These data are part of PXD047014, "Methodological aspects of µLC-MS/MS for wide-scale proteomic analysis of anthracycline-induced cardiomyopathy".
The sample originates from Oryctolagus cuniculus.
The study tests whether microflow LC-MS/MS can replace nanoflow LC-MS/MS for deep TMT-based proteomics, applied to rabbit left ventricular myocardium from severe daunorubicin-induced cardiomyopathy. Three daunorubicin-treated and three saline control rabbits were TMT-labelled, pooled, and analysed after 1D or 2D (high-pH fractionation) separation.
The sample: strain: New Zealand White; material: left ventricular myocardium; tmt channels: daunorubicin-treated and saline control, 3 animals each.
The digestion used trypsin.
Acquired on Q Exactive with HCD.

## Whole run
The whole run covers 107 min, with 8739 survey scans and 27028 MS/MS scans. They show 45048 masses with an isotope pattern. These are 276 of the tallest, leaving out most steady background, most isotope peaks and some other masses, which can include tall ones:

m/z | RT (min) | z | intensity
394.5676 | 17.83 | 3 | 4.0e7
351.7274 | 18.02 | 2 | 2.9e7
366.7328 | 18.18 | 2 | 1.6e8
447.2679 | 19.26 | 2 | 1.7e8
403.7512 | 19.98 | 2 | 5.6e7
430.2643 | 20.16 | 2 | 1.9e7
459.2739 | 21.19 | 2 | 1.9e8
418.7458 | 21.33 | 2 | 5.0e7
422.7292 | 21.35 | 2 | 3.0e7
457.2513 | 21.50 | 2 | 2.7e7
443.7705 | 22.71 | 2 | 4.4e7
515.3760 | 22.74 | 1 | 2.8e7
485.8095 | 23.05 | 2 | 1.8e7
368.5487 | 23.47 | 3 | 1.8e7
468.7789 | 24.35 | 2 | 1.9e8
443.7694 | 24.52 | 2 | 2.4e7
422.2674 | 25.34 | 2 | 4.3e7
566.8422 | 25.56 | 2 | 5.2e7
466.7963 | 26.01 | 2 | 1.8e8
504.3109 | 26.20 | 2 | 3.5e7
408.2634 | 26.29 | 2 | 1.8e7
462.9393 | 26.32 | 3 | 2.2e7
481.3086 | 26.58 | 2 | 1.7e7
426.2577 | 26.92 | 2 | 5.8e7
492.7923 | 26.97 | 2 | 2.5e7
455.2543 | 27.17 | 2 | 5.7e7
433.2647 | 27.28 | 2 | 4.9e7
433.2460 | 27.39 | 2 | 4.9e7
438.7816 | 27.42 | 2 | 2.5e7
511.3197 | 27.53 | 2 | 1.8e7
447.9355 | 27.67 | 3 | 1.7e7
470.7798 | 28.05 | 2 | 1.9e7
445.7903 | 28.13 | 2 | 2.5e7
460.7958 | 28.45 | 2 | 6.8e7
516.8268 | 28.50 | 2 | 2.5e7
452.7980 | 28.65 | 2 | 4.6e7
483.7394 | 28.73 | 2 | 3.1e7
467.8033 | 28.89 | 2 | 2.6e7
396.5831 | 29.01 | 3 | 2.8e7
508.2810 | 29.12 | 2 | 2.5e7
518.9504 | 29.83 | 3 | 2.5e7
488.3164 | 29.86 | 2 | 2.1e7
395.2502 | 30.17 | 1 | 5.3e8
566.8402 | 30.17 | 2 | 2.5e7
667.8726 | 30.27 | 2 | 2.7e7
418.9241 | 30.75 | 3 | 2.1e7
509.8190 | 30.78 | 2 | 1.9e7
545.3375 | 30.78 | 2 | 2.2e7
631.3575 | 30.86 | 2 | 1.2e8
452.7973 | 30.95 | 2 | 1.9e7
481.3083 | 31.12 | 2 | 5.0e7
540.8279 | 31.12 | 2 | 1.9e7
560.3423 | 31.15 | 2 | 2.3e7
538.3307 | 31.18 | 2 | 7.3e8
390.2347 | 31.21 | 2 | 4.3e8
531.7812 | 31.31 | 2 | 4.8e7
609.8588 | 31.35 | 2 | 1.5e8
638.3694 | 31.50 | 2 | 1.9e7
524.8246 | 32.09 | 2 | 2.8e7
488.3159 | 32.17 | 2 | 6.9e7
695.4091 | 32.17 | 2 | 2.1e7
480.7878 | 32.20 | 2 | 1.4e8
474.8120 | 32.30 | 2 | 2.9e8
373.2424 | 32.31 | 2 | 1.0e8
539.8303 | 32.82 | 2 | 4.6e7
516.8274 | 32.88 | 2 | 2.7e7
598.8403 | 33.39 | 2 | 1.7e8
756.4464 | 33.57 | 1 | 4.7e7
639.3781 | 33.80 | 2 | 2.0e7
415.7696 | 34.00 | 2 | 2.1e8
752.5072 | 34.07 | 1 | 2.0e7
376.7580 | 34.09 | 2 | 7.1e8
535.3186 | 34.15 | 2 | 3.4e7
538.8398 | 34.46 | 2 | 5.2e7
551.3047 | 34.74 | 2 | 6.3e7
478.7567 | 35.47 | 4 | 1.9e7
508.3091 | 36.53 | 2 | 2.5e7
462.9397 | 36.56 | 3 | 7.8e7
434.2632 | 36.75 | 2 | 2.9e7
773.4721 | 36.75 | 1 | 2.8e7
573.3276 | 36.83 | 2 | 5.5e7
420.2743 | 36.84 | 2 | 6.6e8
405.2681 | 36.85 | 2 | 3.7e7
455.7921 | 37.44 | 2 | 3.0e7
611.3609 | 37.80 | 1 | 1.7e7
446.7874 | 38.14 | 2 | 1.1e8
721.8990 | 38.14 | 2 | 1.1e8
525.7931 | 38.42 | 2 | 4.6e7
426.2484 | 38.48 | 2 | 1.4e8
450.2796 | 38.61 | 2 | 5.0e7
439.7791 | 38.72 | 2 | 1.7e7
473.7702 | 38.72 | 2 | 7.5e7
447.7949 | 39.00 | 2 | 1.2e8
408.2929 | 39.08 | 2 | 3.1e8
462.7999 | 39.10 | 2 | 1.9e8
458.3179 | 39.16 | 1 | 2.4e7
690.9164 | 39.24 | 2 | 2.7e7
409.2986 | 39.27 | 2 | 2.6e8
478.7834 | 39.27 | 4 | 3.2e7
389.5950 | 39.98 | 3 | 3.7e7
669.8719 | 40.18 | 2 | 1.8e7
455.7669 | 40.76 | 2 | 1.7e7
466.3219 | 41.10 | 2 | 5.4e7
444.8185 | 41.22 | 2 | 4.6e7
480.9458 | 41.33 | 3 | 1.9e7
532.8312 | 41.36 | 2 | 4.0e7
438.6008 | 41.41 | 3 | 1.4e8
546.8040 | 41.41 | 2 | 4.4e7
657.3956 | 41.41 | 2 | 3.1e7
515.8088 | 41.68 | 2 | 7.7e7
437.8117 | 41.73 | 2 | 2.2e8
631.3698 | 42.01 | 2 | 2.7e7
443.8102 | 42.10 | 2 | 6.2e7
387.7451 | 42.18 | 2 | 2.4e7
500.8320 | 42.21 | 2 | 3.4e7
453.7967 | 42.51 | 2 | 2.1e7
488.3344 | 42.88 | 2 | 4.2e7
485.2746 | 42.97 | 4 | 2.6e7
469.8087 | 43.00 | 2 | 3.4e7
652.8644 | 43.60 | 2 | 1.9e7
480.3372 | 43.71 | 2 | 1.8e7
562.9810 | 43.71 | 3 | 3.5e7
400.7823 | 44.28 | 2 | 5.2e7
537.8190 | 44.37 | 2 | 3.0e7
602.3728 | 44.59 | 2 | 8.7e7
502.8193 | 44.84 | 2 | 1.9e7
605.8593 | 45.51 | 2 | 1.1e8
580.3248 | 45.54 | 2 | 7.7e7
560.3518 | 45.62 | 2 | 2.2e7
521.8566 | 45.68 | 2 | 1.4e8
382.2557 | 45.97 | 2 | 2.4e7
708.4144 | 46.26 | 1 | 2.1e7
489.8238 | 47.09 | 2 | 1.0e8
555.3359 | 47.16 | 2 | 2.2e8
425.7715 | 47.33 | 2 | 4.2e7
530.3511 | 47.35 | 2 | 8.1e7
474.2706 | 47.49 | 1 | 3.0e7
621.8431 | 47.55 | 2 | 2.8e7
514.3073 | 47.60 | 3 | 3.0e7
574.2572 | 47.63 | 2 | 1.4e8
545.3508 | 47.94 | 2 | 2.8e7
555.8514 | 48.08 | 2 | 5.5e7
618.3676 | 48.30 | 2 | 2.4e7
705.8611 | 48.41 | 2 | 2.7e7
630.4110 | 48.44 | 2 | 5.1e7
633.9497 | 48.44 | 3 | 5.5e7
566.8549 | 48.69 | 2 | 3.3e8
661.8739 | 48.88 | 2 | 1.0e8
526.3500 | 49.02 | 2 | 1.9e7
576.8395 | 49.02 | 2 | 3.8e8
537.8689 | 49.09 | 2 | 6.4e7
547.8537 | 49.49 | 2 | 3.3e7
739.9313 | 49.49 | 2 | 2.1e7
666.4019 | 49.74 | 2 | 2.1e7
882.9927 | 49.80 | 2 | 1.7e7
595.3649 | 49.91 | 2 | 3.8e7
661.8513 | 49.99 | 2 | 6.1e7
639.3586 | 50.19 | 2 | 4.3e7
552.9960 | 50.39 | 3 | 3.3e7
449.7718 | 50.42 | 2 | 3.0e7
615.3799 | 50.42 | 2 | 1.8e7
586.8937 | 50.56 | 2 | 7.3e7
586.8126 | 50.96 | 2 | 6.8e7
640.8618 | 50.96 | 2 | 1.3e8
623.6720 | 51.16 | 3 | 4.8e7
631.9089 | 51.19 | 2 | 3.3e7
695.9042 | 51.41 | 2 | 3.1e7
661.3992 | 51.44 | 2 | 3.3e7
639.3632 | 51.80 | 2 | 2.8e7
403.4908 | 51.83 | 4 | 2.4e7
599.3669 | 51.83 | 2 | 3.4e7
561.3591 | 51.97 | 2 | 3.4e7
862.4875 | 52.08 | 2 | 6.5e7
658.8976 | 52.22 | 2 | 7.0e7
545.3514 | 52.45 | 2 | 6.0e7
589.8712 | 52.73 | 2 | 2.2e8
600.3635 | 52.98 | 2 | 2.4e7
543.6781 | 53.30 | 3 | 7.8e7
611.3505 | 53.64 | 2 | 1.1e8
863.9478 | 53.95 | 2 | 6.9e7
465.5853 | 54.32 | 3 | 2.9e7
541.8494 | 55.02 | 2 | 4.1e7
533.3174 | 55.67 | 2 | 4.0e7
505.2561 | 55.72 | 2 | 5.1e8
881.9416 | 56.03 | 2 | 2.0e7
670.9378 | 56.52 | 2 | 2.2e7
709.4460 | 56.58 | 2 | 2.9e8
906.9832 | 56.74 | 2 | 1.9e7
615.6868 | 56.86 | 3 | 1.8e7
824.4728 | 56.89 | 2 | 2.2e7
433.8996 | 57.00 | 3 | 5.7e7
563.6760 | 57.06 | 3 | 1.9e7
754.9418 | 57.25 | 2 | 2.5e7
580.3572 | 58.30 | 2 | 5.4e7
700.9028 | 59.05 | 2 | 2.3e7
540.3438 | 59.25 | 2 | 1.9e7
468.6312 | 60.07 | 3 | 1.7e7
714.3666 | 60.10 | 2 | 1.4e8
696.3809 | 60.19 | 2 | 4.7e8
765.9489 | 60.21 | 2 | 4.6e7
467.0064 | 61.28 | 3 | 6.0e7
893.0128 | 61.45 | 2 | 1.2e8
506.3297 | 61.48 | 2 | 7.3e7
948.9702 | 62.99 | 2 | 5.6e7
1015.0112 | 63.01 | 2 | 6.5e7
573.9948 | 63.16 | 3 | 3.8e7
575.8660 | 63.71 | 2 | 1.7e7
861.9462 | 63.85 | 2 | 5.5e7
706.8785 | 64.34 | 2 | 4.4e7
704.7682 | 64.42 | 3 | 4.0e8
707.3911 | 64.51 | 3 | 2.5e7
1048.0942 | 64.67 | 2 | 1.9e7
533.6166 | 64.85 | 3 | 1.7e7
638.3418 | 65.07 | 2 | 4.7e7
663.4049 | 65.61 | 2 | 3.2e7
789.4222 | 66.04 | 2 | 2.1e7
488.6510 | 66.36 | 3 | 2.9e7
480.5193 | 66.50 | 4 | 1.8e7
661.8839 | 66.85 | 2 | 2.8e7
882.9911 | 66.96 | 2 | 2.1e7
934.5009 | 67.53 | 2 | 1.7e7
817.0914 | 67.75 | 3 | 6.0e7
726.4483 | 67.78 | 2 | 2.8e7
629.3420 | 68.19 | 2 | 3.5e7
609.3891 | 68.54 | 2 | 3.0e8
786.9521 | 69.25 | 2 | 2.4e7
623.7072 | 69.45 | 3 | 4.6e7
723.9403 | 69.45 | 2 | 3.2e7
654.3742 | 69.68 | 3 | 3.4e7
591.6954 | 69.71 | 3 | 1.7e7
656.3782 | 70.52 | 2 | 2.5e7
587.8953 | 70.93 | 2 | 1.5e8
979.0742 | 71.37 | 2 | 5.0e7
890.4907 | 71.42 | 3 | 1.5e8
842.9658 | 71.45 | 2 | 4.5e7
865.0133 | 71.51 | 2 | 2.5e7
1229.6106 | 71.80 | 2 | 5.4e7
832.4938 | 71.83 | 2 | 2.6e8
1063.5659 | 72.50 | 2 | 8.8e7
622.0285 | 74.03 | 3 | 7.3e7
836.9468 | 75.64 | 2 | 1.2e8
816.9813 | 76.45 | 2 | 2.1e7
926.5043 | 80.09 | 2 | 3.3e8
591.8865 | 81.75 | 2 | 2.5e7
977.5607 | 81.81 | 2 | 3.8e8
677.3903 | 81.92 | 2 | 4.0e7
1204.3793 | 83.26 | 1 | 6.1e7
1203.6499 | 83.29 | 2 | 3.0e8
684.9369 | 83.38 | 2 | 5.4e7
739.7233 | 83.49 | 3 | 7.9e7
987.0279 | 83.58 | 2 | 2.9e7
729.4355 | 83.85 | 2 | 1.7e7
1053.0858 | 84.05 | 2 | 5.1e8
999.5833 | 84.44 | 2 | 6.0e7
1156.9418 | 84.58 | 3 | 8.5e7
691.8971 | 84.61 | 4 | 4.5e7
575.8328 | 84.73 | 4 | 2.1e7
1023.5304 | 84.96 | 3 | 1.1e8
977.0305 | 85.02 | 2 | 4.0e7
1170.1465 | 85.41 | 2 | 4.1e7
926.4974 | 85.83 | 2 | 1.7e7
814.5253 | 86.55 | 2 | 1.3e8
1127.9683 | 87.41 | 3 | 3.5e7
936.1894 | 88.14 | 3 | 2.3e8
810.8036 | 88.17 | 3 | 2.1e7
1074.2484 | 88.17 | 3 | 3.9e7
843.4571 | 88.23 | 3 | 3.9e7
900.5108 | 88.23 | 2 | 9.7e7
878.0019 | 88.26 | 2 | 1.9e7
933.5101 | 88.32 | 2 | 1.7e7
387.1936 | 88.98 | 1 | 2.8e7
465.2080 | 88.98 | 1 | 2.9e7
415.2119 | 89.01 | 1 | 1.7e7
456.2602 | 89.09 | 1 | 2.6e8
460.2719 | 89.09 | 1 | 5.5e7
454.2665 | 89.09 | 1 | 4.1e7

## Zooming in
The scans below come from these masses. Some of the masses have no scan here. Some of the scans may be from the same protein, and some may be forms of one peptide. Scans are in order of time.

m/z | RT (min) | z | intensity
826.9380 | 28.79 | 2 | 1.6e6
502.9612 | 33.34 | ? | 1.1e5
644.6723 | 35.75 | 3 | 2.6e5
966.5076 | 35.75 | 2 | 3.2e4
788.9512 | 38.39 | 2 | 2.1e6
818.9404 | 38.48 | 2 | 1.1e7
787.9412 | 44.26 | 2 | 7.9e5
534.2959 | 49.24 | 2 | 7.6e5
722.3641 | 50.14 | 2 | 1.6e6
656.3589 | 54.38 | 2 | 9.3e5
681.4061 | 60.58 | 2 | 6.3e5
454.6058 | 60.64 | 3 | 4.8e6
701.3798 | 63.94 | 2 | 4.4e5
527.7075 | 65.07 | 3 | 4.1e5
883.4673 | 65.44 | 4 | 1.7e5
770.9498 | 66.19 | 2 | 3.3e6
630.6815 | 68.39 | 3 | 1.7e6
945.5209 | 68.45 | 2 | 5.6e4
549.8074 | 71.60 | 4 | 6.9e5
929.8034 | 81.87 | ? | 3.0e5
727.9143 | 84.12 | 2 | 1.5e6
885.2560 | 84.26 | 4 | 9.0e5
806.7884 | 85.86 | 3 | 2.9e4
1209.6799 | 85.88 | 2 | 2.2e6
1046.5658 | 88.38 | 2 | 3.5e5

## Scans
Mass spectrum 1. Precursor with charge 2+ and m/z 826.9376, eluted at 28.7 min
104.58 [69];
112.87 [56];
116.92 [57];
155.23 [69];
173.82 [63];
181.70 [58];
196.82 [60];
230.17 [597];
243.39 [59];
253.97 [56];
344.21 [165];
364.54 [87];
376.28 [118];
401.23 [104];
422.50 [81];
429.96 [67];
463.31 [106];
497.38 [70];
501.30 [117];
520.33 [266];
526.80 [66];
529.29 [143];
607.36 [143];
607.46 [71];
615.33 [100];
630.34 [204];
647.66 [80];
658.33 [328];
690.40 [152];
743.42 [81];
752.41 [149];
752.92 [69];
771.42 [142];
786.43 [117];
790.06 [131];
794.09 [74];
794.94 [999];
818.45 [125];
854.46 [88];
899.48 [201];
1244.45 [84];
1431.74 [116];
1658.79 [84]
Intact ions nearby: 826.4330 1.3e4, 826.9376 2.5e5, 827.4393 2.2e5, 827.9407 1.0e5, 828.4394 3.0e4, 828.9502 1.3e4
Shortlist: {"[TMT6plex]-NGQEIQM[Oxidation]SGSK[TMT6plex]": "99%"}
Protein: Myosin-binding protein C, cardiac-type (MYBPC3, A0A5F9C885)
Peak identities:
mz,ion
230.17,whole tag
344.21,b1
376.28,y1
401.23,b2
463.31,y2
501.30,a3
520.33,y3
529.29,b3
607.36,y4
630.34,a4
658.33,b4
690.40,y5-CH4SO
743.42,a5
771.42,b5
794.94,precursor-CH4SO++
818.45,y6-CH4SO
899.48,b6

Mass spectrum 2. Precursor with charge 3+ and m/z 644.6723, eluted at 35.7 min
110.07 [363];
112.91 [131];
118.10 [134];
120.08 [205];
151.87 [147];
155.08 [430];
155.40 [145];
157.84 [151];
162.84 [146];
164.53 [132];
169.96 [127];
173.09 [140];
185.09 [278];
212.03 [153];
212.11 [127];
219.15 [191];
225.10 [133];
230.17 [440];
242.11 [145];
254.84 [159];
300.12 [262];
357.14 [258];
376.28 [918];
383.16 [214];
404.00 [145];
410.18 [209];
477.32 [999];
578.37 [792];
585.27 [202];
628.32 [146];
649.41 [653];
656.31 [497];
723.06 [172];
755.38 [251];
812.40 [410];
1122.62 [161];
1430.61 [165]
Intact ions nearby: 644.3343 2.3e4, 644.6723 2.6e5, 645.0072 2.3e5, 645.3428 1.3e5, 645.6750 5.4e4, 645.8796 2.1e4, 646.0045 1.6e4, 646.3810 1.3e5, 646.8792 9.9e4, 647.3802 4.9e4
Shortlist: {"VFSHNAVGPSDTAATTK[TMT6plex]": "99%"}
Protein: Myosin-binding protein C, cardiac-type (MYBPC3, A0A5F9C885)
Peak identities:
mz,ion
110.07,imm(H)
120.08,imm(F)
155.08,int(GP)
173.09,int(TA)
185.09,int(PS)
219.15,a2
225.10,int(SH)
230.17,whole tag
242.11,int(GPS)
300.12,int(PSD)
357.14,int(GPSD)
376.28,y1
410.18,int(SHNA)
477.32,y2
578.37,y3
585.27,b5
628.32,a6
649.41,y4
656.31,b6
755.38,b7
812.40,b8

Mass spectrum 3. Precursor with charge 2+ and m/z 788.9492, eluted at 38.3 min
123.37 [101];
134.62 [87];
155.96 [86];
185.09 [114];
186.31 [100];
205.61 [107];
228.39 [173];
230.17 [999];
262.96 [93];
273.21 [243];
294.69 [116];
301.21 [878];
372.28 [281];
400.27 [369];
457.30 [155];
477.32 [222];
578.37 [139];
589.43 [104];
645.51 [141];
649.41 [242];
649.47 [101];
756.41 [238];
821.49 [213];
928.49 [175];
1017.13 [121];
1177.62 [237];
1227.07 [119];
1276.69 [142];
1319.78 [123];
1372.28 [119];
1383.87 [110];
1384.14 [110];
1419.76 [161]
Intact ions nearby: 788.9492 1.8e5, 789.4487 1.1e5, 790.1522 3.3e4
Relative to scan 2, the neutral mass is about 355.11 Da lighter. Shared peaks include scan 2's y2, y3 and y4. Moved by the same mass: scan 2's b6 to 301.21 (b1 here), b7 to 400.27 (b2 here), b8 to 457.30 (b3 here).
Shortlist: {"[TMT6plex]-AVGPSDTAATTK[TMT6plex]": "99%"}
Protein: Myosin-binding protein C, cardiac-type (MYBPC3, A0A5F9C885)
Peak identities:
mz,ion
185.09,int(PS)
230.17,whole tag
273.21,a1
301.21,b1
372.28,a2
400.27,b2
457.30,b3
477.32,y2
578.37,y3
649.41,y4
756.41,b6
821.49,y6
928.49,b8
1177.62,y10
1276.69,y11

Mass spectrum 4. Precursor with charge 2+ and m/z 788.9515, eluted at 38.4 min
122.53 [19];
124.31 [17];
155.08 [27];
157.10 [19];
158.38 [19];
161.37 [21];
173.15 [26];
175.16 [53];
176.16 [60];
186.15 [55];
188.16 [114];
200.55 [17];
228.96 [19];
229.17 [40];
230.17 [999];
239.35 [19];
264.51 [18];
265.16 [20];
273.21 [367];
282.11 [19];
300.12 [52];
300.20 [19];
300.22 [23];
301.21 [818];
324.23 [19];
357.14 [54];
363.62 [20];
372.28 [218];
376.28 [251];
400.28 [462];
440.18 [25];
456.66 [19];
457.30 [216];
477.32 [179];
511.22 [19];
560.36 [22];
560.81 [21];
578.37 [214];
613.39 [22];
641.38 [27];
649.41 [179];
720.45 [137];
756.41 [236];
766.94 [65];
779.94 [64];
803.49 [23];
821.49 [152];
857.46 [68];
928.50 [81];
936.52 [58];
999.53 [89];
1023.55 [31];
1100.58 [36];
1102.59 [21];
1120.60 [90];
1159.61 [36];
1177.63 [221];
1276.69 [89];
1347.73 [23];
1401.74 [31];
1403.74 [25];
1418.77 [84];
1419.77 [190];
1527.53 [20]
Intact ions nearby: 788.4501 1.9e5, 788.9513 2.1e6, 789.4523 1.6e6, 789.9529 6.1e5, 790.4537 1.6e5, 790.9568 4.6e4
Same precursor as scan 3 and at about the same time. Shared peaks include that scan's b6, b8, y2, y3, y4, y6, y10 and y11.
Shortlist: {"[TMT6plex]-AVGPSDTAATTK[TMT6plex]": "99%"}
Protein: Myosin-binding protein C, cardiac-type (MYBPC3, A0A5F9C885)
Peak identities:
mz,ion
155.08,int(GP)
157.10,int(VG)
230.17,whole tag
273.21,a1
282.11,int(PSD-H2O)
300.12,int(PSD)
301.21,b1
357.14,int(GPSD)
372.28,a2
376.28,y1
400.28,b2
457.30,b3
477.32,y2
560.36,y3-H2O
578.37,y3
613.39,a5
641.38,b5
649.41,y4
720.45,y5
756.41,b6
779.94,precursor-H2O++
803.49,y6-H2O
821.49,y6
857.46,b7
928.50,b8
936.52,y7
999.53,b9
1023.55,y8
1100.58,b10
1102.59,y9-H2O
1120.60,y9
1159.61,y10-H2O
1177.63,y10
1276.69,y11

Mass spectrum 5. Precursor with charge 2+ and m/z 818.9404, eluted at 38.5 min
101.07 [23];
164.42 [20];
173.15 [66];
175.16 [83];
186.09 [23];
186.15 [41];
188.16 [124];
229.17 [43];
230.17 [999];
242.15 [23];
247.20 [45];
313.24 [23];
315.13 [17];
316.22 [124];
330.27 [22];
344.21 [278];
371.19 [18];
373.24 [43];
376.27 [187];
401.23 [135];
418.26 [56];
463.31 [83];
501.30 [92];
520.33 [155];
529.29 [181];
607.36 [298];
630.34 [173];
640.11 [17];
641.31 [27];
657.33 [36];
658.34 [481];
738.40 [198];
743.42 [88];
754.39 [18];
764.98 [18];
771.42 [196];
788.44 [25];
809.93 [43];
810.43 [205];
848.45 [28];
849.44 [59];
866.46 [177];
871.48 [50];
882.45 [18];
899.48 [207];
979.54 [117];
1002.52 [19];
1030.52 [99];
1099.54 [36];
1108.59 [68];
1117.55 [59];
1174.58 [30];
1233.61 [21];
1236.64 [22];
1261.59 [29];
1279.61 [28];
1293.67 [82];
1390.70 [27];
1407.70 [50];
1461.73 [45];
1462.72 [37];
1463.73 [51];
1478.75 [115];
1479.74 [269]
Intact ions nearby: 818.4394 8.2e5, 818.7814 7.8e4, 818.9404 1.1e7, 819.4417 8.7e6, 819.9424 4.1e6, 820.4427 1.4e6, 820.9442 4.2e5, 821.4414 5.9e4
Against scan 1, the neutral mass is about 15.99 Da lighter. The peaks in common include scan 1's b3, b4, b5, b6, y1, y2, y3 and y4.
Shortlist: {"[TMT6plex]-NGQEIQMSGSK[TMT6plex]": "99%"}
Protein: Myosin-binding protein C, cardiac-type (MYBPC3, A0A5F9C885)
Peak identities:
mz,ion
101.07,imm(Q)
186.09,int(GQ)
230.17,whole tag
242.15,int(IQ)
315.13,int(GQE)
316.22,a1
344.21,b1
371.19,int(QEI)
373.24,a2
376.27,y1
401.23,b2
463.31,y2
501.30,a3
520.33,y3
529.29,b3
607.36,y4
630.34,a4
641.31,b4-NH3
658.34,b4
738.40,y5
743.42,a5
754.39,b5-NH3
771.42,b5
809.93,precursor-H2O++
810.43,precursor-NH3++
848.45,y6-H2O
849.44,y6-NH3
866.46,y6
871.48,a6
882.45,b6-NH3
899.48,b6
979.54,y7
1002.52,a7
1030.52,b7
1099.54,b8-H2O
1108.59,y8
1117.55,b8
1174.58,b9
1236.64,y9
1293.67,y10

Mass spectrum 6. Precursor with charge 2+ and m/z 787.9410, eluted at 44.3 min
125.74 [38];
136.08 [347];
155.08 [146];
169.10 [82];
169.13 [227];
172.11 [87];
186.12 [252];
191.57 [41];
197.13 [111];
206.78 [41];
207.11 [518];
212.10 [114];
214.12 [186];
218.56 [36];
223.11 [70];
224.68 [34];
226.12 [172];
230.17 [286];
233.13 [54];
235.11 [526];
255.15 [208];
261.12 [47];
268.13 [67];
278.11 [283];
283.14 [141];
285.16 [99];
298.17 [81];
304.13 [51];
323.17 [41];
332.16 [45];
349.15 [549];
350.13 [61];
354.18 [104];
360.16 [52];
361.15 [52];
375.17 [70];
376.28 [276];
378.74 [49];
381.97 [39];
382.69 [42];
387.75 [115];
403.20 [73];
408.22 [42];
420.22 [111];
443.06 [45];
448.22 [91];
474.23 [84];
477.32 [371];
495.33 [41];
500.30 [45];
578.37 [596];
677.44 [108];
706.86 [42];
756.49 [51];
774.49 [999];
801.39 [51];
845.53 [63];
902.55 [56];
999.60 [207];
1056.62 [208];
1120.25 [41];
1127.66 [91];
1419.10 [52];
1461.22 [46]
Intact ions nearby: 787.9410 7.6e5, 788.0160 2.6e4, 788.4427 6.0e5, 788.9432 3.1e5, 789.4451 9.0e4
Shortlist: {"AYNVAGPGAPVTTK[TMT6plex]": "99%"}
Protein: Myosin-binding protein C, cardiac-type (MYBPC3, A0A5F9C885)
Peak identities:
mz,ion
136.08,imm(Y)
155.08,int(GP)
169.10,int(AP)
169.13,int(PV-CO)
186.12,int(NV-CO)
197.13,int(PV)
207.11,a2
212.10,int(GPG)
214.12,int(NV)
226.12,int(AGP)
230.17,whole tag
235.11,b2
278.11,int(YN)
283.14,int(AGPG)
285.16,int(NVA)
298.17,int(PVT)
323.17,int(PGAP)
349.15,b3
376.28,y1
420.22,a4
448.22,b4
477.32,y2
500.30,y8++
578.37,y3
677.44,y4
756.49,y5-H2O
774.49,y5
801.39,b9
845.53,y6
902.55,y7
999.60,y8
1056.62,y9
1127.66,y10

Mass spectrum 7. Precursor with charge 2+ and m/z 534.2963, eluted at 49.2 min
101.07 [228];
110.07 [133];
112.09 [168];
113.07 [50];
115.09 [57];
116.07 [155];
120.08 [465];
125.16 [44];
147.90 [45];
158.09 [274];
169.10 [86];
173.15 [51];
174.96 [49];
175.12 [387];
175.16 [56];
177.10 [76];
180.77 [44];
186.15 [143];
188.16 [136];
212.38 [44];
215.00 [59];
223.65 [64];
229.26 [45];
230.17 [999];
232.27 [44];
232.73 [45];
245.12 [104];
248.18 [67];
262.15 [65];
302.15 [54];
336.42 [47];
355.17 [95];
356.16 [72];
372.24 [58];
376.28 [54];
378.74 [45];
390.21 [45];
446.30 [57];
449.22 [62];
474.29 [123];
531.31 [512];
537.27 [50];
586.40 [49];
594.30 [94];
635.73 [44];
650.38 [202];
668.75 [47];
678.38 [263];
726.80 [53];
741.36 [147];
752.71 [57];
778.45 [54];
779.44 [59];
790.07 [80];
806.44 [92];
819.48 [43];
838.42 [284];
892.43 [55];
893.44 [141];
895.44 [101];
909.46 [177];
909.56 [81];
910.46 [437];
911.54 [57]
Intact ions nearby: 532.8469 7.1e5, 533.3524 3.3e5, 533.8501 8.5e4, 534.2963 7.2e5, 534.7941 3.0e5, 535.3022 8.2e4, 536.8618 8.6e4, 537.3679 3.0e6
Shortlist: {"[TMT6plex]-PFGFQSR": "99%"}
Protein: LIM domain 7 (LMO7, A0A5F9DVA8)
Peak identities:
mz,ion
101.07,imm(Q)
112.09,imm(R-NH3)
120.08,imm(F)
158.09,y1-NH3
175.12,y1
230.17,whole tag
245.12,y2-NH3
262.15,y2
390.21,y3
446.30,a2
474.29,b2
531.31,b3
537.27,y4
594.30,y5
650.38,a4
678.38,b4
741.36,y6
778.45,a5
806.44,b5

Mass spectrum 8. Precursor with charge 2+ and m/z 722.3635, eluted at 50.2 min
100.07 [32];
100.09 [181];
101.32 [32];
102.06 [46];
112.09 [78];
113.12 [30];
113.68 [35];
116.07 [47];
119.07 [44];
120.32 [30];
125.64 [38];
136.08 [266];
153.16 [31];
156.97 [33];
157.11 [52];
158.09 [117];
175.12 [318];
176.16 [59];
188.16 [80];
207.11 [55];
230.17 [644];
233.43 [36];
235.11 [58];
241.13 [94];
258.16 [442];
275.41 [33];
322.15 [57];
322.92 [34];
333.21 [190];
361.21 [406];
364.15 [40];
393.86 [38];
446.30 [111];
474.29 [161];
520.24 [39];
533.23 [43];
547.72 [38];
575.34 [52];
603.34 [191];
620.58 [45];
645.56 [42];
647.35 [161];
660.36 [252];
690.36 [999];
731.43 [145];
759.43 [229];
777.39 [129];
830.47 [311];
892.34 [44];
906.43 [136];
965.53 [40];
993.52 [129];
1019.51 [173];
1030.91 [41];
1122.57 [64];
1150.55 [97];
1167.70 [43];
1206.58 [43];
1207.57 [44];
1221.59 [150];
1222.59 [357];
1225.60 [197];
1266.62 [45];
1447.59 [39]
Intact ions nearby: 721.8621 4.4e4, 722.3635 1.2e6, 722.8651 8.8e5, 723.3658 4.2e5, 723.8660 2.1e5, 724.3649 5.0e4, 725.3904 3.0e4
Shortlist: {"[TMT6plex]-MIEGVAYEM[Oxidation]R": "99%"}
Protein: Myosin-binding protein C, cardiac-type (MYBPC3, A0A5F9C885)
Peak identities:
mz,ion
102.06,imm(E)
112.09,imm(R-NH3)
136.08,imm(Y)
157.11,y1-H2O
158.09,y1-NH3
175.12,y1
230.17,whole tag
258.16,y2-CH4SO
322.15,y2
333.21,a1
361.21,b1
364.15,int(AYE)
446.30,a2
474.29,b2
575.34,a3
603.34,b3
660.36,b4
690.36,precursor-CH4SO++
731.43,a5
759.43,b5
777.39,y7-CH4SO
830.47,b6
906.43,y8-CH4SO
965.53,a7
993.52,b7
1019.51,y9-CH4SO
1122.57,b8

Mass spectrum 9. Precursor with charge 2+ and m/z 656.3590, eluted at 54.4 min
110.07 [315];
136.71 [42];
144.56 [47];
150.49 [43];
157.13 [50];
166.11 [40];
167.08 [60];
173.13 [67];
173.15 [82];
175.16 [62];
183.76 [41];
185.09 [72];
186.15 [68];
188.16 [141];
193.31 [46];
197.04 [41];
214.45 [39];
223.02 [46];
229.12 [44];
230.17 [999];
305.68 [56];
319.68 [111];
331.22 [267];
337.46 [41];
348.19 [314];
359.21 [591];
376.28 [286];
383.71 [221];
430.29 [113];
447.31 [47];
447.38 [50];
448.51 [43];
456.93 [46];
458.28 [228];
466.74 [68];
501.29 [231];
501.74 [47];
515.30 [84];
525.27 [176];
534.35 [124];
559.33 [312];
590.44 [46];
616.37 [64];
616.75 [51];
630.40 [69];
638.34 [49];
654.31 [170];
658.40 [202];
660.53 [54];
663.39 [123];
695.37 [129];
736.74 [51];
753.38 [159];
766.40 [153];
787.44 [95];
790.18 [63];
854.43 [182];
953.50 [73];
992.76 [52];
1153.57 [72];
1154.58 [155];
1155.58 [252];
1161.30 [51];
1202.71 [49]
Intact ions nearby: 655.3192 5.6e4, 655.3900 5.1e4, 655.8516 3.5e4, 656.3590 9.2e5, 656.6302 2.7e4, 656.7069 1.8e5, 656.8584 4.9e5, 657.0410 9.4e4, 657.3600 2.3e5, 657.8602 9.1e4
Shortlist: {"[TMT6plex]-EVTVEC[Methylthio]K[TMT6plex]": "99%"}
Protein: Sodium/potassium-transporting ATPase subunit beta-3 (ATP1B3, Q9GLC3)
Peak identities:
mz,ion
230.17,whole tag
331.22,a1
359.21,b1
376.28,y1
430.29,a2
458.28,b2
525.27,y2
559.33,b3
630.40,a4
654.31,y3
658.40,b4
753.38,y4
787.44,b5
854.43,y5
953.50,y6

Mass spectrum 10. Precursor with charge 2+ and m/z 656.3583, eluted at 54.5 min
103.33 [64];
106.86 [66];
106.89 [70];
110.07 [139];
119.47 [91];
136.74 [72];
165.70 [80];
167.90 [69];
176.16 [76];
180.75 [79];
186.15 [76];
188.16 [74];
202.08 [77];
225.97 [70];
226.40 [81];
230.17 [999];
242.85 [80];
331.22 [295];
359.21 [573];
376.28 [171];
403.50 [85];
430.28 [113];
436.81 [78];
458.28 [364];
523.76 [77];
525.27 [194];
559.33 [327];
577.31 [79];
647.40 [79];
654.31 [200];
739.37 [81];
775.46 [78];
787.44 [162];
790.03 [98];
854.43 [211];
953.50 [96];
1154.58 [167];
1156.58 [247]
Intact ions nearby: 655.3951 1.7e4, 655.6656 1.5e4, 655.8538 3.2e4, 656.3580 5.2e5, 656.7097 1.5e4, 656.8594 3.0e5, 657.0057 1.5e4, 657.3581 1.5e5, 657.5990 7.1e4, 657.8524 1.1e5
Same precursor as scan 9 and at about the same time. Recurring here: that scan's b2, b3, b5, y1, y2, y3, y5 and y6.
Shortlist: {"[TMT6plex]-EVTVEC[Methylthio]K[TMT6plex]": "98%"}
Protein: Sodium/potassium-transporting ATPase subunit beta-3 (ATP1B3, Q9GLC3)
Peak identities:
mz,ion
230.17,whole tag
331.22,a1
359.21,b1
376.28,y1
430.28,a2
458.28,b2
525.27,y2
559.33,b3
654.31,y3
787.44,b5
854.43,y5
953.50,y6

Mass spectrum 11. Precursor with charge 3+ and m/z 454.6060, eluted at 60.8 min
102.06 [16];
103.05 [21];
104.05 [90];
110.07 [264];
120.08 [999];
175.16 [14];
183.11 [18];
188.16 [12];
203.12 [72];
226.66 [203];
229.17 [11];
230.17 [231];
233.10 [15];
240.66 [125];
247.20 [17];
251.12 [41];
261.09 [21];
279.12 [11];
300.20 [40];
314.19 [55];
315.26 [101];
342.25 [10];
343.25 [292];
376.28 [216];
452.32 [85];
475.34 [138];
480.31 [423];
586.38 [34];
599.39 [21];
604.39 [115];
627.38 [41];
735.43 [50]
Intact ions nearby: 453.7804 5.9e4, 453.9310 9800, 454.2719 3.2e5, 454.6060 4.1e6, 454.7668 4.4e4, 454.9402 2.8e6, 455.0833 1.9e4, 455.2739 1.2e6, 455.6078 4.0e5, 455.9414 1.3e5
Shortlist: {"[TMT6plex]-LHFMEVK[TMT6plex]": "99%"}
Protein: Myosin-binding protein C, cardiac-type (MYBPC3, A0A5F9C885)
Peak identities:
mz,ion
102.06,imm(E)
104.05,imm(M)
110.07,imm(H)
120.08,imm(F)
230.17,whole tag
233.10,int(ME-CO)
240.66,b2++
251.12,int(FM-CO)
261.09,int(ME)
279.12,int(FM)
314.19,b3++
315.26,a1
343.25,b1
376.28,y1
452.32,a2
475.34,y2
480.31,b2
586.38,y3-H2O
599.39,a3
604.39,y3
627.38,b3
735.43,y4

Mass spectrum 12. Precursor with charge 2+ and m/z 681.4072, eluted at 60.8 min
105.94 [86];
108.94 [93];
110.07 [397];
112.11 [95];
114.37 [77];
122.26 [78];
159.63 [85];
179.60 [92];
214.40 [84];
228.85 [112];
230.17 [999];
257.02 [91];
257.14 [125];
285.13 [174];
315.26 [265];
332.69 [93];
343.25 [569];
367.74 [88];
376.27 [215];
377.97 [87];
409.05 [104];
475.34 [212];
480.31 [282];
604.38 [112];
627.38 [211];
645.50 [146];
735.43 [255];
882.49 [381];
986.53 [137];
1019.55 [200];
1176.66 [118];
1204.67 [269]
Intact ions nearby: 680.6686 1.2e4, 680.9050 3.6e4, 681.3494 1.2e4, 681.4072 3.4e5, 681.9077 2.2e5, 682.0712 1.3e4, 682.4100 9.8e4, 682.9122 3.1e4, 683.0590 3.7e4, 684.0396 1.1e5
Same neutral mass as scan 11, at another charge and at about the same time. The peaks in common include scan 11's b1, b2, b3, y1, y2, y3 and y4.
Shortlist: {"[TMT6plex]-LHFMEVK[TMT6plex]": "99%"}
Protein: Myosin-binding protein C, cardiac-type (MYBPC3, A0A5F9C885)
Peak identities:
mz,ion
110.07,imm(H)
230.17,whole tag
257.14,int(HF-CO)
285.13,int(HF)
315.26,a1
343.25,b1
376.27,y1
475.34,y2
480.31,b2
604.38,y3
627.38,b3
735.43,y4
882.49,y5
986.53,b6
1019.55,y6

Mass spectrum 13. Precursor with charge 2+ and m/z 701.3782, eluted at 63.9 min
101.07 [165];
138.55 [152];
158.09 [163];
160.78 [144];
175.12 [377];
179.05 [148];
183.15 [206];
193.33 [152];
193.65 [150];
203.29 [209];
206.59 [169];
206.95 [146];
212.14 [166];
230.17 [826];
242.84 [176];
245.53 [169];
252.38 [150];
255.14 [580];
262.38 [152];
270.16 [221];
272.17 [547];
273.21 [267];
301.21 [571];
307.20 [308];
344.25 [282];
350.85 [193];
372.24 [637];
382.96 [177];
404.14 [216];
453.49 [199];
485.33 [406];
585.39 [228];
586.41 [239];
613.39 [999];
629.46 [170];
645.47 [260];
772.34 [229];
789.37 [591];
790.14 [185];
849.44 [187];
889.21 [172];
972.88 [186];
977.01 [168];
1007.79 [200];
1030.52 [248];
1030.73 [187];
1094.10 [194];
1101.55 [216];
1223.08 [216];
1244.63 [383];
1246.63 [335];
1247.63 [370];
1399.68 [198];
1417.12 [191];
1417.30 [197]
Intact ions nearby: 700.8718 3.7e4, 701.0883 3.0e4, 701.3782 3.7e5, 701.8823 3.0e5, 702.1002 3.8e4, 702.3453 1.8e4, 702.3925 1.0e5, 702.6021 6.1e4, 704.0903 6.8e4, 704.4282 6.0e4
Shortlist: {"[TMT6plex]-AALQPLASC[Methylthio]PR": "65%"}
Protein: Geranylgeranyl transferase type-2 subunit alpha (RABGGTA, G1SIN7), if the peptide is right
Peak identities:
mz,ion
101.07,imm(Q)
158.09,y1-NH3
175.12,y1
230.17,whole tag
255.14,y2-NH3
272.17,y2
273.21,a1
301.21,b1
344.25,a2
372.24,b2
404.14,y3-NH3
485.33,b3
585.39,a4
613.39,b4
772.34,y7-NH3
789.37,y7
1030.52,y9
1101.55,y10

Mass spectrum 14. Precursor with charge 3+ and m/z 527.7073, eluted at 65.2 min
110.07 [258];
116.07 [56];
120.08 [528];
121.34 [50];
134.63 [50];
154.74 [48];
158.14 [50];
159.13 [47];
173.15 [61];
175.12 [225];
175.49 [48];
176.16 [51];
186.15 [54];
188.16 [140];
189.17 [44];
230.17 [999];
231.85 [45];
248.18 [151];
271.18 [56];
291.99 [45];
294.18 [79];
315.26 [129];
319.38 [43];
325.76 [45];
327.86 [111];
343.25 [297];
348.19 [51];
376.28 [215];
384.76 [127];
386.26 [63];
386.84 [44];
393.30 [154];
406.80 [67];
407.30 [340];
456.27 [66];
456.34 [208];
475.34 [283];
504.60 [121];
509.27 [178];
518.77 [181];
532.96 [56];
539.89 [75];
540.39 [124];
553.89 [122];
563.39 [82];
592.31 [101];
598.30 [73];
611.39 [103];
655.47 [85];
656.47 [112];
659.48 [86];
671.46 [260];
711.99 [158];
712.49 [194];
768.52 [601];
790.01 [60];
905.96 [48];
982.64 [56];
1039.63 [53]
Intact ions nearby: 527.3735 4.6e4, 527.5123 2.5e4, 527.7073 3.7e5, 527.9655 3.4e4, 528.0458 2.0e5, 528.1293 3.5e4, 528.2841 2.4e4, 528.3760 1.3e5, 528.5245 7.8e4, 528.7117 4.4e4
Shortlist: {"[TMT6plex]-LLK[TMT6plex]PPVVK[TMT6plex]": "99%"}
Protein: Myosin-binding protein C, cardiac-type (MYBPC3, A0A5F9C885)
Peak identities:
mz,ion
230.17,whole tag
294.18,int(PPV)
315.26,a1
343.25,b1
376.28,y1
384.76,y5++
407.30,b3++
456.34,b2
475.34,y2
553.89,b6++
563.39,y6++
671.46,y4
768.52,y5

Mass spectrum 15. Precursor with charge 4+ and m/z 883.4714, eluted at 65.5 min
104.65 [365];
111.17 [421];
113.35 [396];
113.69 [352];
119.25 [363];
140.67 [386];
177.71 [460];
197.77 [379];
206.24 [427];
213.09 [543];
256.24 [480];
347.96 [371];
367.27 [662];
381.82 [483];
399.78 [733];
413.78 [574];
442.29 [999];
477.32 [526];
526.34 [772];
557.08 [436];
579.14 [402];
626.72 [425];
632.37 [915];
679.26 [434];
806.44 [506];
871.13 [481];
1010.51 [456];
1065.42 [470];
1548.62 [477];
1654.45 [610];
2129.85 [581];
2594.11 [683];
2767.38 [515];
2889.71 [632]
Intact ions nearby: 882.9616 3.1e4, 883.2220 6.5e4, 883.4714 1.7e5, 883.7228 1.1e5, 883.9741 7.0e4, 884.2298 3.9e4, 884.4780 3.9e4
Shortlist: {"[TMT6plex]-K[TMT6plex]APAGPAPDAPEDAGDSDEWVFDK[TMT6plex]K[TMT6plex] at M+1": "90%"}
Protein: Myosin-binding protein C, cardiac-type (MYBPC3, A0A5F9C885)
Peak identities:
mz,ion
367.27,y2++
413.78,b4++
442.29,b5++
526.34,b7++
632.37,b9++
806.44,y9++

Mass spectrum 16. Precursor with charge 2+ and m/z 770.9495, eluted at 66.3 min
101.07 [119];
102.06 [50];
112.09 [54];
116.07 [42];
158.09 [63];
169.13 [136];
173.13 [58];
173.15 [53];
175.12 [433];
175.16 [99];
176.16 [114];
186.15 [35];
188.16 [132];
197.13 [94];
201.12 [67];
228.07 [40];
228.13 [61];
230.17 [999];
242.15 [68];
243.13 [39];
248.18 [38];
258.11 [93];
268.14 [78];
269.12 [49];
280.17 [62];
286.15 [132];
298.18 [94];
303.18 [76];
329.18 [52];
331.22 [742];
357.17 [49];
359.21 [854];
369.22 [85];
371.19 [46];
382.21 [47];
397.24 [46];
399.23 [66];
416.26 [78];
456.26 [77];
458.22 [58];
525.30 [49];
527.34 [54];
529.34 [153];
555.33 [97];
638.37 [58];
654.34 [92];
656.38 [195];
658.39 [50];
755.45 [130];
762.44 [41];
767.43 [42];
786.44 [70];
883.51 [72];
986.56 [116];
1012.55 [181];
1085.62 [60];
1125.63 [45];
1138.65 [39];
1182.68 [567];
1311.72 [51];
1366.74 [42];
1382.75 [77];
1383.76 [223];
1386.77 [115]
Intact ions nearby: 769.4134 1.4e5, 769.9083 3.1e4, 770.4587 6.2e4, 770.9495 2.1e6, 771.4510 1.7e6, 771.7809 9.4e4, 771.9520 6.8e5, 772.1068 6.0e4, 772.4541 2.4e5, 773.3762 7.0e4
Shortlist: {"[TMT6plex]-EPVTVQEILQR": "99%"}
Protein: Myosin-binding protein C, cardiac-type (MYBPC3, A0A5F9C885)
Peak identities:
mz,ion
101.07,imm(Q)
102.06,imm(E)
112.09,imm(R-NH3)
158.09,y1-NH3
169.13,int(PV-CO)
173.13,int(VT-CO)
175.12,y1
197.13,int(PV)
201.12,int(VT)
228.13,int(VQ)
230.17,whole tag
242.15,int(LQ)
243.13,int(EI)
258.11,int(QE)
280.17,int(PVT-H2O)
286.15,y2-NH3
298.18,int(PVT)
303.18,y2
329.18,int(TVQ)
331.22,a1
357.17,int(VQE)
359.21,b1
371.19,int(QEI)
397.24,int(PVTV)
399.23,y3-NH3
416.26,y3
456.26,b2
458.22,int(TVQE)
525.30,int(PVTVQ)
527.34,a3
529.34,y4
555.33,b3
638.37,b4-H2O
654.34,int(PVTVQE)
656.38,b4
658.39,y5
755.45,b5
762.44,precursor-NH3++
786.44,y6
883.51,b6
986.56,y8
1012.55,b7
1085.62,y9
1125.63,b8
1182.68,y10

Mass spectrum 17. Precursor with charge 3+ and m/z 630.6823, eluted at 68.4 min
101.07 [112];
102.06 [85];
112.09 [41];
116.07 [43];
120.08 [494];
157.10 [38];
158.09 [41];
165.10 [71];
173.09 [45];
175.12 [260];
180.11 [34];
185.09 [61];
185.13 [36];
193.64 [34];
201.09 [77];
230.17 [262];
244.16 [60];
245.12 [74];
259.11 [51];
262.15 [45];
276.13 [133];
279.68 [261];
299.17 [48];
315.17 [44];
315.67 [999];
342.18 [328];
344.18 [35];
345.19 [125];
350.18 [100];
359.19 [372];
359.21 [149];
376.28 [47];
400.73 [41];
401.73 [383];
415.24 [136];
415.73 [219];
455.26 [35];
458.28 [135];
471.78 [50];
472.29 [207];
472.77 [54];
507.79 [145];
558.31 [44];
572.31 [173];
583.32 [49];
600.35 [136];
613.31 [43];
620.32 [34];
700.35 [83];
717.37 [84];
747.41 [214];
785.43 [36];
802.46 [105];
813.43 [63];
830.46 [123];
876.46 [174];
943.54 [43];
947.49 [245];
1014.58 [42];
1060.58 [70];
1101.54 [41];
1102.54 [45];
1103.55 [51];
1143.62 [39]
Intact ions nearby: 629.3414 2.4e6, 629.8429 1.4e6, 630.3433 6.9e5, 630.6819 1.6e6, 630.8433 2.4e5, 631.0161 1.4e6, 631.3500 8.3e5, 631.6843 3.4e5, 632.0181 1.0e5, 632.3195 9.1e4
Shortlist: {"[TMT6plex]-REDSIIAEFQLPSR": "99%"}
Protein: LIM domain 7 (LMO7, A0A5F9DVA8)
Peak identities:
mz,ion
101.07,imm(Q)
102.06,imm(E)
112.09,imm(R-NH3)
120.08,imm(F)
157.10,int(PS-CO)
158.09,y1-NH3
173.09,int(AE-CO)
175.12,y1
180.11,y3++
185.09,int(PS)
185.13,int(IA)
193.64,b1++
201.09,int(AE)
230.17,whole tag
245.12,y2-NH3
262.15,y2
276.13,int(FQ)
315.67,b3++
342.18,y3-NH3
350.18,b4-H2O++
359.19,b4++
359.21,y3
415.73,b5++
455.26,y4-NH3
472.29,y4
507.79,b7++
572.31,b8++
583.32,y5-NH3
600.35,y5
613.31,b3-NH3
700.35,b4-NH3
717.37,b4
747.41,y6
802.46,a5
813.43,b5-NH3
830.46,b5
876.46,y7
943.54,b6
947.49,y8
1014.58,b7
1060.58,y9
1143.62,b8

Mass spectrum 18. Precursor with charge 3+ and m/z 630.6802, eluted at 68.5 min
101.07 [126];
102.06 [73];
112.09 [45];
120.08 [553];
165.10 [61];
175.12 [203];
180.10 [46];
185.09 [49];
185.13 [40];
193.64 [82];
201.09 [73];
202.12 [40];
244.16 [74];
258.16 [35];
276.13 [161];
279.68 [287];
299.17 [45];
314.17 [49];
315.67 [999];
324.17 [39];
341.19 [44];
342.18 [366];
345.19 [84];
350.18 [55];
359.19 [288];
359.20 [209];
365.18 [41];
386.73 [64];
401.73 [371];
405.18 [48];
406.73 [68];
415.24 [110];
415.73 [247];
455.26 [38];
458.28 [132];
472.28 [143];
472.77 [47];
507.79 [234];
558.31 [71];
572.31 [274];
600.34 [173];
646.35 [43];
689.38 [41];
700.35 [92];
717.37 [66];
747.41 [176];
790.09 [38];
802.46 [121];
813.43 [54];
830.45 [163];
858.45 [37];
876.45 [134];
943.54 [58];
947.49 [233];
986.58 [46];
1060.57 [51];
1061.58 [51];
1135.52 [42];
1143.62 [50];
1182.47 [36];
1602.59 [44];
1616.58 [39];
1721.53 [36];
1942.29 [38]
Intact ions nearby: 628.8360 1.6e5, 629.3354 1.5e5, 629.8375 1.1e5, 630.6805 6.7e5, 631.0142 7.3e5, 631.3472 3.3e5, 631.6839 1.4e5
Same precursor as scan 17 and at about the same time. The peaks in common include scan 17's y3, y3++, y4, y5, y6, y7, y8 and y9.
Shortlist: {"[TMT6plex]-REDSIIAEFQLPSR": "99%"}
Protein: LIM domain 7 (LMO7, A0A5F9DVA8)
Peak identities:
mz,ion
101.07,imm(Q)
102.06,imm(E)
112.09,imm(R-NH3)
120.08,imm(F)
175.12,y1
180.10,y3++
185.09,int(PS)
185.13,int(IA)
193.64,b1++
201.09,int(AE)
258.16,b2++
276.13,int(FQ)
314.17,int(IAE)
315.67,b3++
341.19,y3-H2O
342.18,y3-NH3
350.18,b4-H2O++
359.19,b4++
359.20,y3
405.18,int(EFQ)
406.73,b5-H2O++
415.73,b5++
455.26,y4-NH3
472.28,y4
507.79,b7++
572.31,b8++
600.34,y5
689.38,a4
700.35,b4-NH3
717.37,b4
747.41,y6
802.46,a5
813.43,b5-NH3
830.45,b5
876.45,y7
943.54,b6
947.49,y8
1060.57,y9
1061.58,y9 isotope
1143.62,b8

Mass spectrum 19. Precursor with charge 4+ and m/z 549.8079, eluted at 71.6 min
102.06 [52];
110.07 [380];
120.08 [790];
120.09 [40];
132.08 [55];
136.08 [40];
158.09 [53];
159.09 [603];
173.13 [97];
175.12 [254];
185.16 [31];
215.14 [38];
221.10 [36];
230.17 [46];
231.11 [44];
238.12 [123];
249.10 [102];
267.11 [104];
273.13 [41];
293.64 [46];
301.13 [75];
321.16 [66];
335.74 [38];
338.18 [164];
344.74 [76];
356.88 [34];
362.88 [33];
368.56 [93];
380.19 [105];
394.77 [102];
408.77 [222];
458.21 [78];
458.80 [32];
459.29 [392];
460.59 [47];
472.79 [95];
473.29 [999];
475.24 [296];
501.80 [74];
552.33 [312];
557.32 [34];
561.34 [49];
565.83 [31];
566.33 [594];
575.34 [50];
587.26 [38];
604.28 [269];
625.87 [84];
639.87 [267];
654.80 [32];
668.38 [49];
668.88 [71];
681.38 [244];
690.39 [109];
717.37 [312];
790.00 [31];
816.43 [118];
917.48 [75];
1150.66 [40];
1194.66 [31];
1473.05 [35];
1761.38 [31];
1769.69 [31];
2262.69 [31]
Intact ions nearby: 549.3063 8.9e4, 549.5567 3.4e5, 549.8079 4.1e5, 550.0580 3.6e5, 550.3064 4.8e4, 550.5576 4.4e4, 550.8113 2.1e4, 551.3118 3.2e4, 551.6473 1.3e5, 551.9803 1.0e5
Shortlist: {"[TMT6plex]-K[TMT6plex]TQEWFTVLEHYR at M+1": "99%"}
Protein: Myosin-binding protein C, cardiac-type (MYBPC3, A0A5F9C885)
Peak identities:
mz,ion
102.06,imm(E)
110.07,imm(H)
120.08,imm(F)
136.08,imm(Y)
158.09,y1-NH3
159.09,imm(W)
175.12,y1
230.17,whole tag
238.12,y3++
249.10,int(EH-H2O)
267.11,int(EH)
273.13,int(HY-CO)
293.64,y4-H2O++
301.13,int(HY)
321.16,y2-NH3
335.74,b2-H2O++
338.18,y2
344.74,b2++
380.19,int(LEH)
408.77,b3++
458.21,y3-NH3
473.29,b4++
475.24,y3
557.32,b5-H2O++
566.33,b5++
587.26,y4-NH3
604.28,y4
639.87,b6++
681.38,b7-H2O++
690.39,b7++
717.37,y5
816.43,y6
917.48,y7

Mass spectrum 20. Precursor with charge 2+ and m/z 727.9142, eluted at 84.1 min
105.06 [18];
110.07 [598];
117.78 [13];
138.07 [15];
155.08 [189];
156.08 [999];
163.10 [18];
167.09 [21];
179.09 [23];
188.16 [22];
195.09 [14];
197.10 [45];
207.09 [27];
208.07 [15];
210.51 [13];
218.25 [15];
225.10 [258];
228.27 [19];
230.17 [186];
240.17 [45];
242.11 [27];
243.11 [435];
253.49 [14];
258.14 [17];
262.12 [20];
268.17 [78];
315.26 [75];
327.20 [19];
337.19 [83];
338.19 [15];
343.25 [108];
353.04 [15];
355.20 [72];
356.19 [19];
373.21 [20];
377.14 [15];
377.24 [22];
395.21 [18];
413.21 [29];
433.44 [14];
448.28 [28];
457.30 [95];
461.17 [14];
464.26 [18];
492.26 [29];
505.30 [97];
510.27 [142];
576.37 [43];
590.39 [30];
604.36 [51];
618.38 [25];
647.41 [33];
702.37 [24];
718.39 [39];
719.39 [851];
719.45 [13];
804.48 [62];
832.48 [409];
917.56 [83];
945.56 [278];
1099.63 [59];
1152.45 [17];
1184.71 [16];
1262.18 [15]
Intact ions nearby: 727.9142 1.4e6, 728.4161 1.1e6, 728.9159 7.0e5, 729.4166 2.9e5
Shortlist: {"[TMT6plex]-LNFDLLPGLSH": "99%"}
Protein: Myosin-binding protein C, cardiac-type (MYBPC3, A0A5F9C885)
Peak identities:
mz,ion
110.07,imm(H)
138.07,y1-H2O
155.08,int(PG)
156.08,y1
225.10,y2-H2O
230.17,whole tag
243.11,y2
258.14,int(GLS)
262.12,int(NF)
268.17,int(LPG)
315.26,a1
338.19,y3-H2O
343.25,b1
355.20,int(PGLS)
356.19,y3
377.14,int(NFD)
395.21,y4-H2O
413.21,y4
457.30,b2
492.26,y5-H2O
510.27,y5
576.37,a3
604.36,b3
702.37,b4-NH3
719.39,b4
804.48,a5
832.48,b5
917.56,a6
945.56,b6
1099.63,b8

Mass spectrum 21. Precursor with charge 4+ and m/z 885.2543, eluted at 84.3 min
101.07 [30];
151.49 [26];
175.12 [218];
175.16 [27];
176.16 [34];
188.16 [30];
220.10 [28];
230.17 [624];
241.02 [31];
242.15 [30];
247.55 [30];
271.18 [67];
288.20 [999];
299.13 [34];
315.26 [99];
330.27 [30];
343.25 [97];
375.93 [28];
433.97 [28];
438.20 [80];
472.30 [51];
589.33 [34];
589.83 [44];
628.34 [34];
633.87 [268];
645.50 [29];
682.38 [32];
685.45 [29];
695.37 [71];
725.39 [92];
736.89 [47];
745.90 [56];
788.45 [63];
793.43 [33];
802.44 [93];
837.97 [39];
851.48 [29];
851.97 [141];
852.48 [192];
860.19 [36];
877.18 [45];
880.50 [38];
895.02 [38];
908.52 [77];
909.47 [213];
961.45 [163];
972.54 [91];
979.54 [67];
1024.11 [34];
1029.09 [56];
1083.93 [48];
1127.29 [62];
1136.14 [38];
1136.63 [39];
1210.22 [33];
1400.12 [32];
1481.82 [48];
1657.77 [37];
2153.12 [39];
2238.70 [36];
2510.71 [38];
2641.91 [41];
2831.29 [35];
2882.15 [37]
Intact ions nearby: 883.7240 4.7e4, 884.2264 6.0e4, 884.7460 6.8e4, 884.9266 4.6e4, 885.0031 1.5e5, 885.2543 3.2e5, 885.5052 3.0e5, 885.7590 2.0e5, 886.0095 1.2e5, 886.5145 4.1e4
Shortlist: {"[TMT6plex]-IENMEDK[TMT6plex]ATLVLQIVDK[TMT6plex]PSPPQDIR at M+1": "99%"}
Protein: Myosin-binding protein C, cardiac-type (MYBPC3, A0A5F9C885)
Peak identities:
mz,ion
101.07,imm(Q)
175.12,y1
230.17,whole tag
242.15,int(LQ)
271.18,y2-NH3
288.20,y2
315.26,a1
343.25,b1
438.20,int(PPQD)
472.30,b2
628.34,y5
633.87,y9++
682.38,y10-H2O++
685.45,int(IVDK[TMT6plex])
695.37,b8++
725.39,y6
736.89,b9-H2O++
745.90,b9++
788.45,y12-H2O++
793.43,b10-H2O++
802.44,b10++
851.97,b11++
852.48,y13-H2O++
880.50,precursor-H2O++++
908.52,b12++
909.47,y8
961.45,b6
972.54,b13++
1024.11,y16++
1029.09,b14++
1083.93,b23+++
1136.14,b16++

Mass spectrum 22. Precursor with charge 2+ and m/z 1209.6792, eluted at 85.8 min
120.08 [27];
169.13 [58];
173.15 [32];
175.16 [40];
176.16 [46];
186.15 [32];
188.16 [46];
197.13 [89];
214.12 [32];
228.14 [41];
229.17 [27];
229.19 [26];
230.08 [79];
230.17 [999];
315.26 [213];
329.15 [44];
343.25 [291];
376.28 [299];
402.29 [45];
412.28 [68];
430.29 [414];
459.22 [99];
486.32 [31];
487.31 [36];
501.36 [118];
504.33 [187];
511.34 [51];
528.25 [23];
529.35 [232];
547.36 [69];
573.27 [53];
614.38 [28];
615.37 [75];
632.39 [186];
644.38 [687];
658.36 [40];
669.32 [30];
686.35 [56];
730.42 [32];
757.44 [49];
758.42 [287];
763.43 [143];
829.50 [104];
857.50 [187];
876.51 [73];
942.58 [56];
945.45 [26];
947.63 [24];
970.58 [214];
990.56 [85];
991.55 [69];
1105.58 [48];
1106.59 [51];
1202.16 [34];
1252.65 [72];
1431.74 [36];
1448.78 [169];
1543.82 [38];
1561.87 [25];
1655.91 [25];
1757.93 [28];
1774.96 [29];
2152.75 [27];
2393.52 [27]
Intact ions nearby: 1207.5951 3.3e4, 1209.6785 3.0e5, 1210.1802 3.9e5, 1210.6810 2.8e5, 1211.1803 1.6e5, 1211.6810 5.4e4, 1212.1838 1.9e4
Shortlist: {"[TMT6plex]-ISVN[Deamidated]NVLPVFDNLMQQK[TMT6plex]": "99%"}
Protein: Cathepsin D (A5HC45)
Peak identities:
mz,ion
120.08,imm(F)
169.13,int(PV-CO)
197.13,int(PV)
214.12,int(NV)
230.08,int(N[Deamidated]N)
230.17,whole tag
315.26,a1
329.15,int(VN[Deamidated]N)
343.25,b1
376.28,y1
402.29,a2
412.28,b2-H2O
430.29,b2
459.22,int(PVFD)
486.32,y2-H2O
487.31,y2-NH3
501.36,a3
504.33,y2
511.34,b3-H2O
529.35,b3
573.27,int(PVFDN)
614.38,y3-H2O
615.37,y3-NH3
632.39,y3
644.38,b4
686.35,int(PVFDNL)
730.42,a5
758.42,b5
763.43,y4
829.50,a6
857.50,b6
876.51,y5
942.58,a7
970.58,b7
990.56,y6
1105.58,y7
1106.59,y7 isotope
1252.65,y8
1431.74,y10-NH3
1448.78,y10
1561.87,y11
1655.91,b13
1757.93,y13-NH3
1774.96,y13

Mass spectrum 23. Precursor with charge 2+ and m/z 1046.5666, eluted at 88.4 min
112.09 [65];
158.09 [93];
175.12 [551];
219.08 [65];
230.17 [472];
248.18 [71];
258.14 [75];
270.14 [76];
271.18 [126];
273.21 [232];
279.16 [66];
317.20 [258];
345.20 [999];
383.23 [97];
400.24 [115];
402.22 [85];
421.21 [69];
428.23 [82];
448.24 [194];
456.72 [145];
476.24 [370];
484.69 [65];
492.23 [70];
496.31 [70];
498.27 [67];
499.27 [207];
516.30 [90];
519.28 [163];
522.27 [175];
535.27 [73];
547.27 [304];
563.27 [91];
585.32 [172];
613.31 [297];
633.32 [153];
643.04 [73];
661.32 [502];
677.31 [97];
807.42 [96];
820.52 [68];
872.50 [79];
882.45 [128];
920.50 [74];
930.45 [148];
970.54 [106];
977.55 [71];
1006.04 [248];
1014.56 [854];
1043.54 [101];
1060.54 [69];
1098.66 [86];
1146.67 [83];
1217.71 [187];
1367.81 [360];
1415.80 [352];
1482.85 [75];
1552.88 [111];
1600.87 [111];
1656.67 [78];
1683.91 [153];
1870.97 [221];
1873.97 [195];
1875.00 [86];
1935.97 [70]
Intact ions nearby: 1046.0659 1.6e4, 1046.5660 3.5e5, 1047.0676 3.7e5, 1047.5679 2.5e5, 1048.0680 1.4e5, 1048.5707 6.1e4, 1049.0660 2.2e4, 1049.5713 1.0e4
Shortlist: {"[TMT6plex]-DM[Oxidation]ANPTALLLSAVMMLR": "95%"}
Protein: Isocitrate dehydrogenase [NAD] subunit, mitochondrial (IDH3A, A0A5F9DEX9)
Peak identities:
mz,ion
112.09,imm(R-NH3)
158.09,y1-NH3
175.12,y1
230.17,whole tag
258.14,int(SAV)
270.14,int(PTA)
271.18,y2-NH3
317.20,a1
345.20,b1
383.23,int(PTAL)
402.22,y3-NH3
428.23,b2-CH4SO
492.23,b2
496.31,int(PTALL)
499.27,b3-CH4SO
535.27,a3
563.27,b3
613.31,b4-CH4SO
677.31,b4
807.42,y7
882.45,b7-CH4SO
920.50,y8
1014.56,precursor-CH4SO++
1146.67,y10
1217.71,y11
1415.80,y13
1600.87,y15

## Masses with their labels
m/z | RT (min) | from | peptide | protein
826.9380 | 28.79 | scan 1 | [TMT6plex]-NGQEIQM[Oxidation]SGSK[TMT6plex] | MYBPC3
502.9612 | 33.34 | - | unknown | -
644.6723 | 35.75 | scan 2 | VFSHNAVGPSDTAATTK[TMT6plex] | MYBPC3
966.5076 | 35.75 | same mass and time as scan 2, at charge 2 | VFSHNAVGPSDTAATTK[TMT6plex] | MYBPC3
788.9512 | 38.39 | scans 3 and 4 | [TMT6plex]-AVGPSDTAATTK[TMT6plex] | MYBPC3
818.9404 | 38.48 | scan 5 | [TMT6plex]-NGQEIQMSGSK[TMT6plex] | MYBPC3
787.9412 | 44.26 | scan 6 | AYNVAGPGAPVTTK[TMT6plex] | MYBPC3
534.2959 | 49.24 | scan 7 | [TMT6plex]-PFGFQSR | LMO7
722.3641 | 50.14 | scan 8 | [TMT6plex]-MIEGVAYEM[Oxidation]R | MYBPC3
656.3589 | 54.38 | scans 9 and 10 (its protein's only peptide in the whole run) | [TMT6plex]-EVTVEC[Methylthio]K[TMT6plex] | ATP1B3 (rests on one peptide)
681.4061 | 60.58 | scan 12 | [TMT6plex]-LHFMEVK[TMT6plex] | MYBPC3
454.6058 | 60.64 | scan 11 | [TMT6plex]-LHFMEVK[TMT6plex] | MYBPC3
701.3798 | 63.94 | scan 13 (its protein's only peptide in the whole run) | [TMT6plex]-AALQPLASC[Methylthio]PR (uncertain) | RABGGTA, if the peptide is right (rests on one peptide)
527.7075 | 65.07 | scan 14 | [TMT6plex]-LLK[TMT6plex]PPVVK[TMT6plex] | MYBPC3
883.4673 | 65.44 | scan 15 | [TMT6plex]-K[TMT6plex]APAGPAPDAPEDAGDSDEWVFDK[TMT6plex]K[TMT6plex] at M+1 | MYBPC3
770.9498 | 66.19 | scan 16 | [TMT6plex]-EPVTVQEILQR | MYBPC3
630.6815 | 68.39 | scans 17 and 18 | [TMT6plex]-REDSIIAEFQLPSR | LMO7
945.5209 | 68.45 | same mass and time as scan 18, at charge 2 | [TMT6plex]-REDSIIAEFQLPSR | LMO7
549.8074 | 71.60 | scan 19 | [TMT6plex]-K[TMT6plex]TQEWFTVLEHYR at M+1 | MYBPC3
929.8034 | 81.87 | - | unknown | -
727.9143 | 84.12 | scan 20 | [TMT6plex]-LNFDLLPGLSH | MYBPC3
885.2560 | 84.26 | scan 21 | [TMT6plex]-IENMEDK[TMT6plex]ATLVLQIVDK[TMT6plex]PSPPQDIR at M+1 | MYBPC3
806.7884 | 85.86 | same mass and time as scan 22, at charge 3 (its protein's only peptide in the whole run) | [TMT6plex]-ISVN[Deamidated]NVLPVFDNLMQQK[TMT6plex] | Cathepsin D (A5HC45) (rests on one peptide)
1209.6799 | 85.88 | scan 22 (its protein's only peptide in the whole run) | [TMT6plex]-ISVN[Deamidated]NVLPVFDNLMQQK[TMT6plex] | Cathepsin D (A5HC45) (rests on one peptide)
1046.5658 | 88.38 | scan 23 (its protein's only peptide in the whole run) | [TMT6plex]-DM[Oxidation]ANPTALLLSAVMMLR | IDH3A (rests on one peptide)

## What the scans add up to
- Scans 1, 2, 3, 4, 5, 6, 8, 11, 12, 14, 15, 16, 19, 20 and 21: 12 peptides of Myosin-binding protein C, cardiac-type (MYBPC3, A0A5F9C885). These scans cover residues 184-191, 400-410, 606-612, 669-693, 798-808, 813-822, 923-947, 1025-1049, 1084-1096 and 1115-1131 of its 1250 residues.
- Scans 7, 17 and 18: 2 peptides of LIM domain 7 (LMO7, A0A5F9DVA8). These scans cover residues 961-974 and 1023-1029 of its 1817 residues.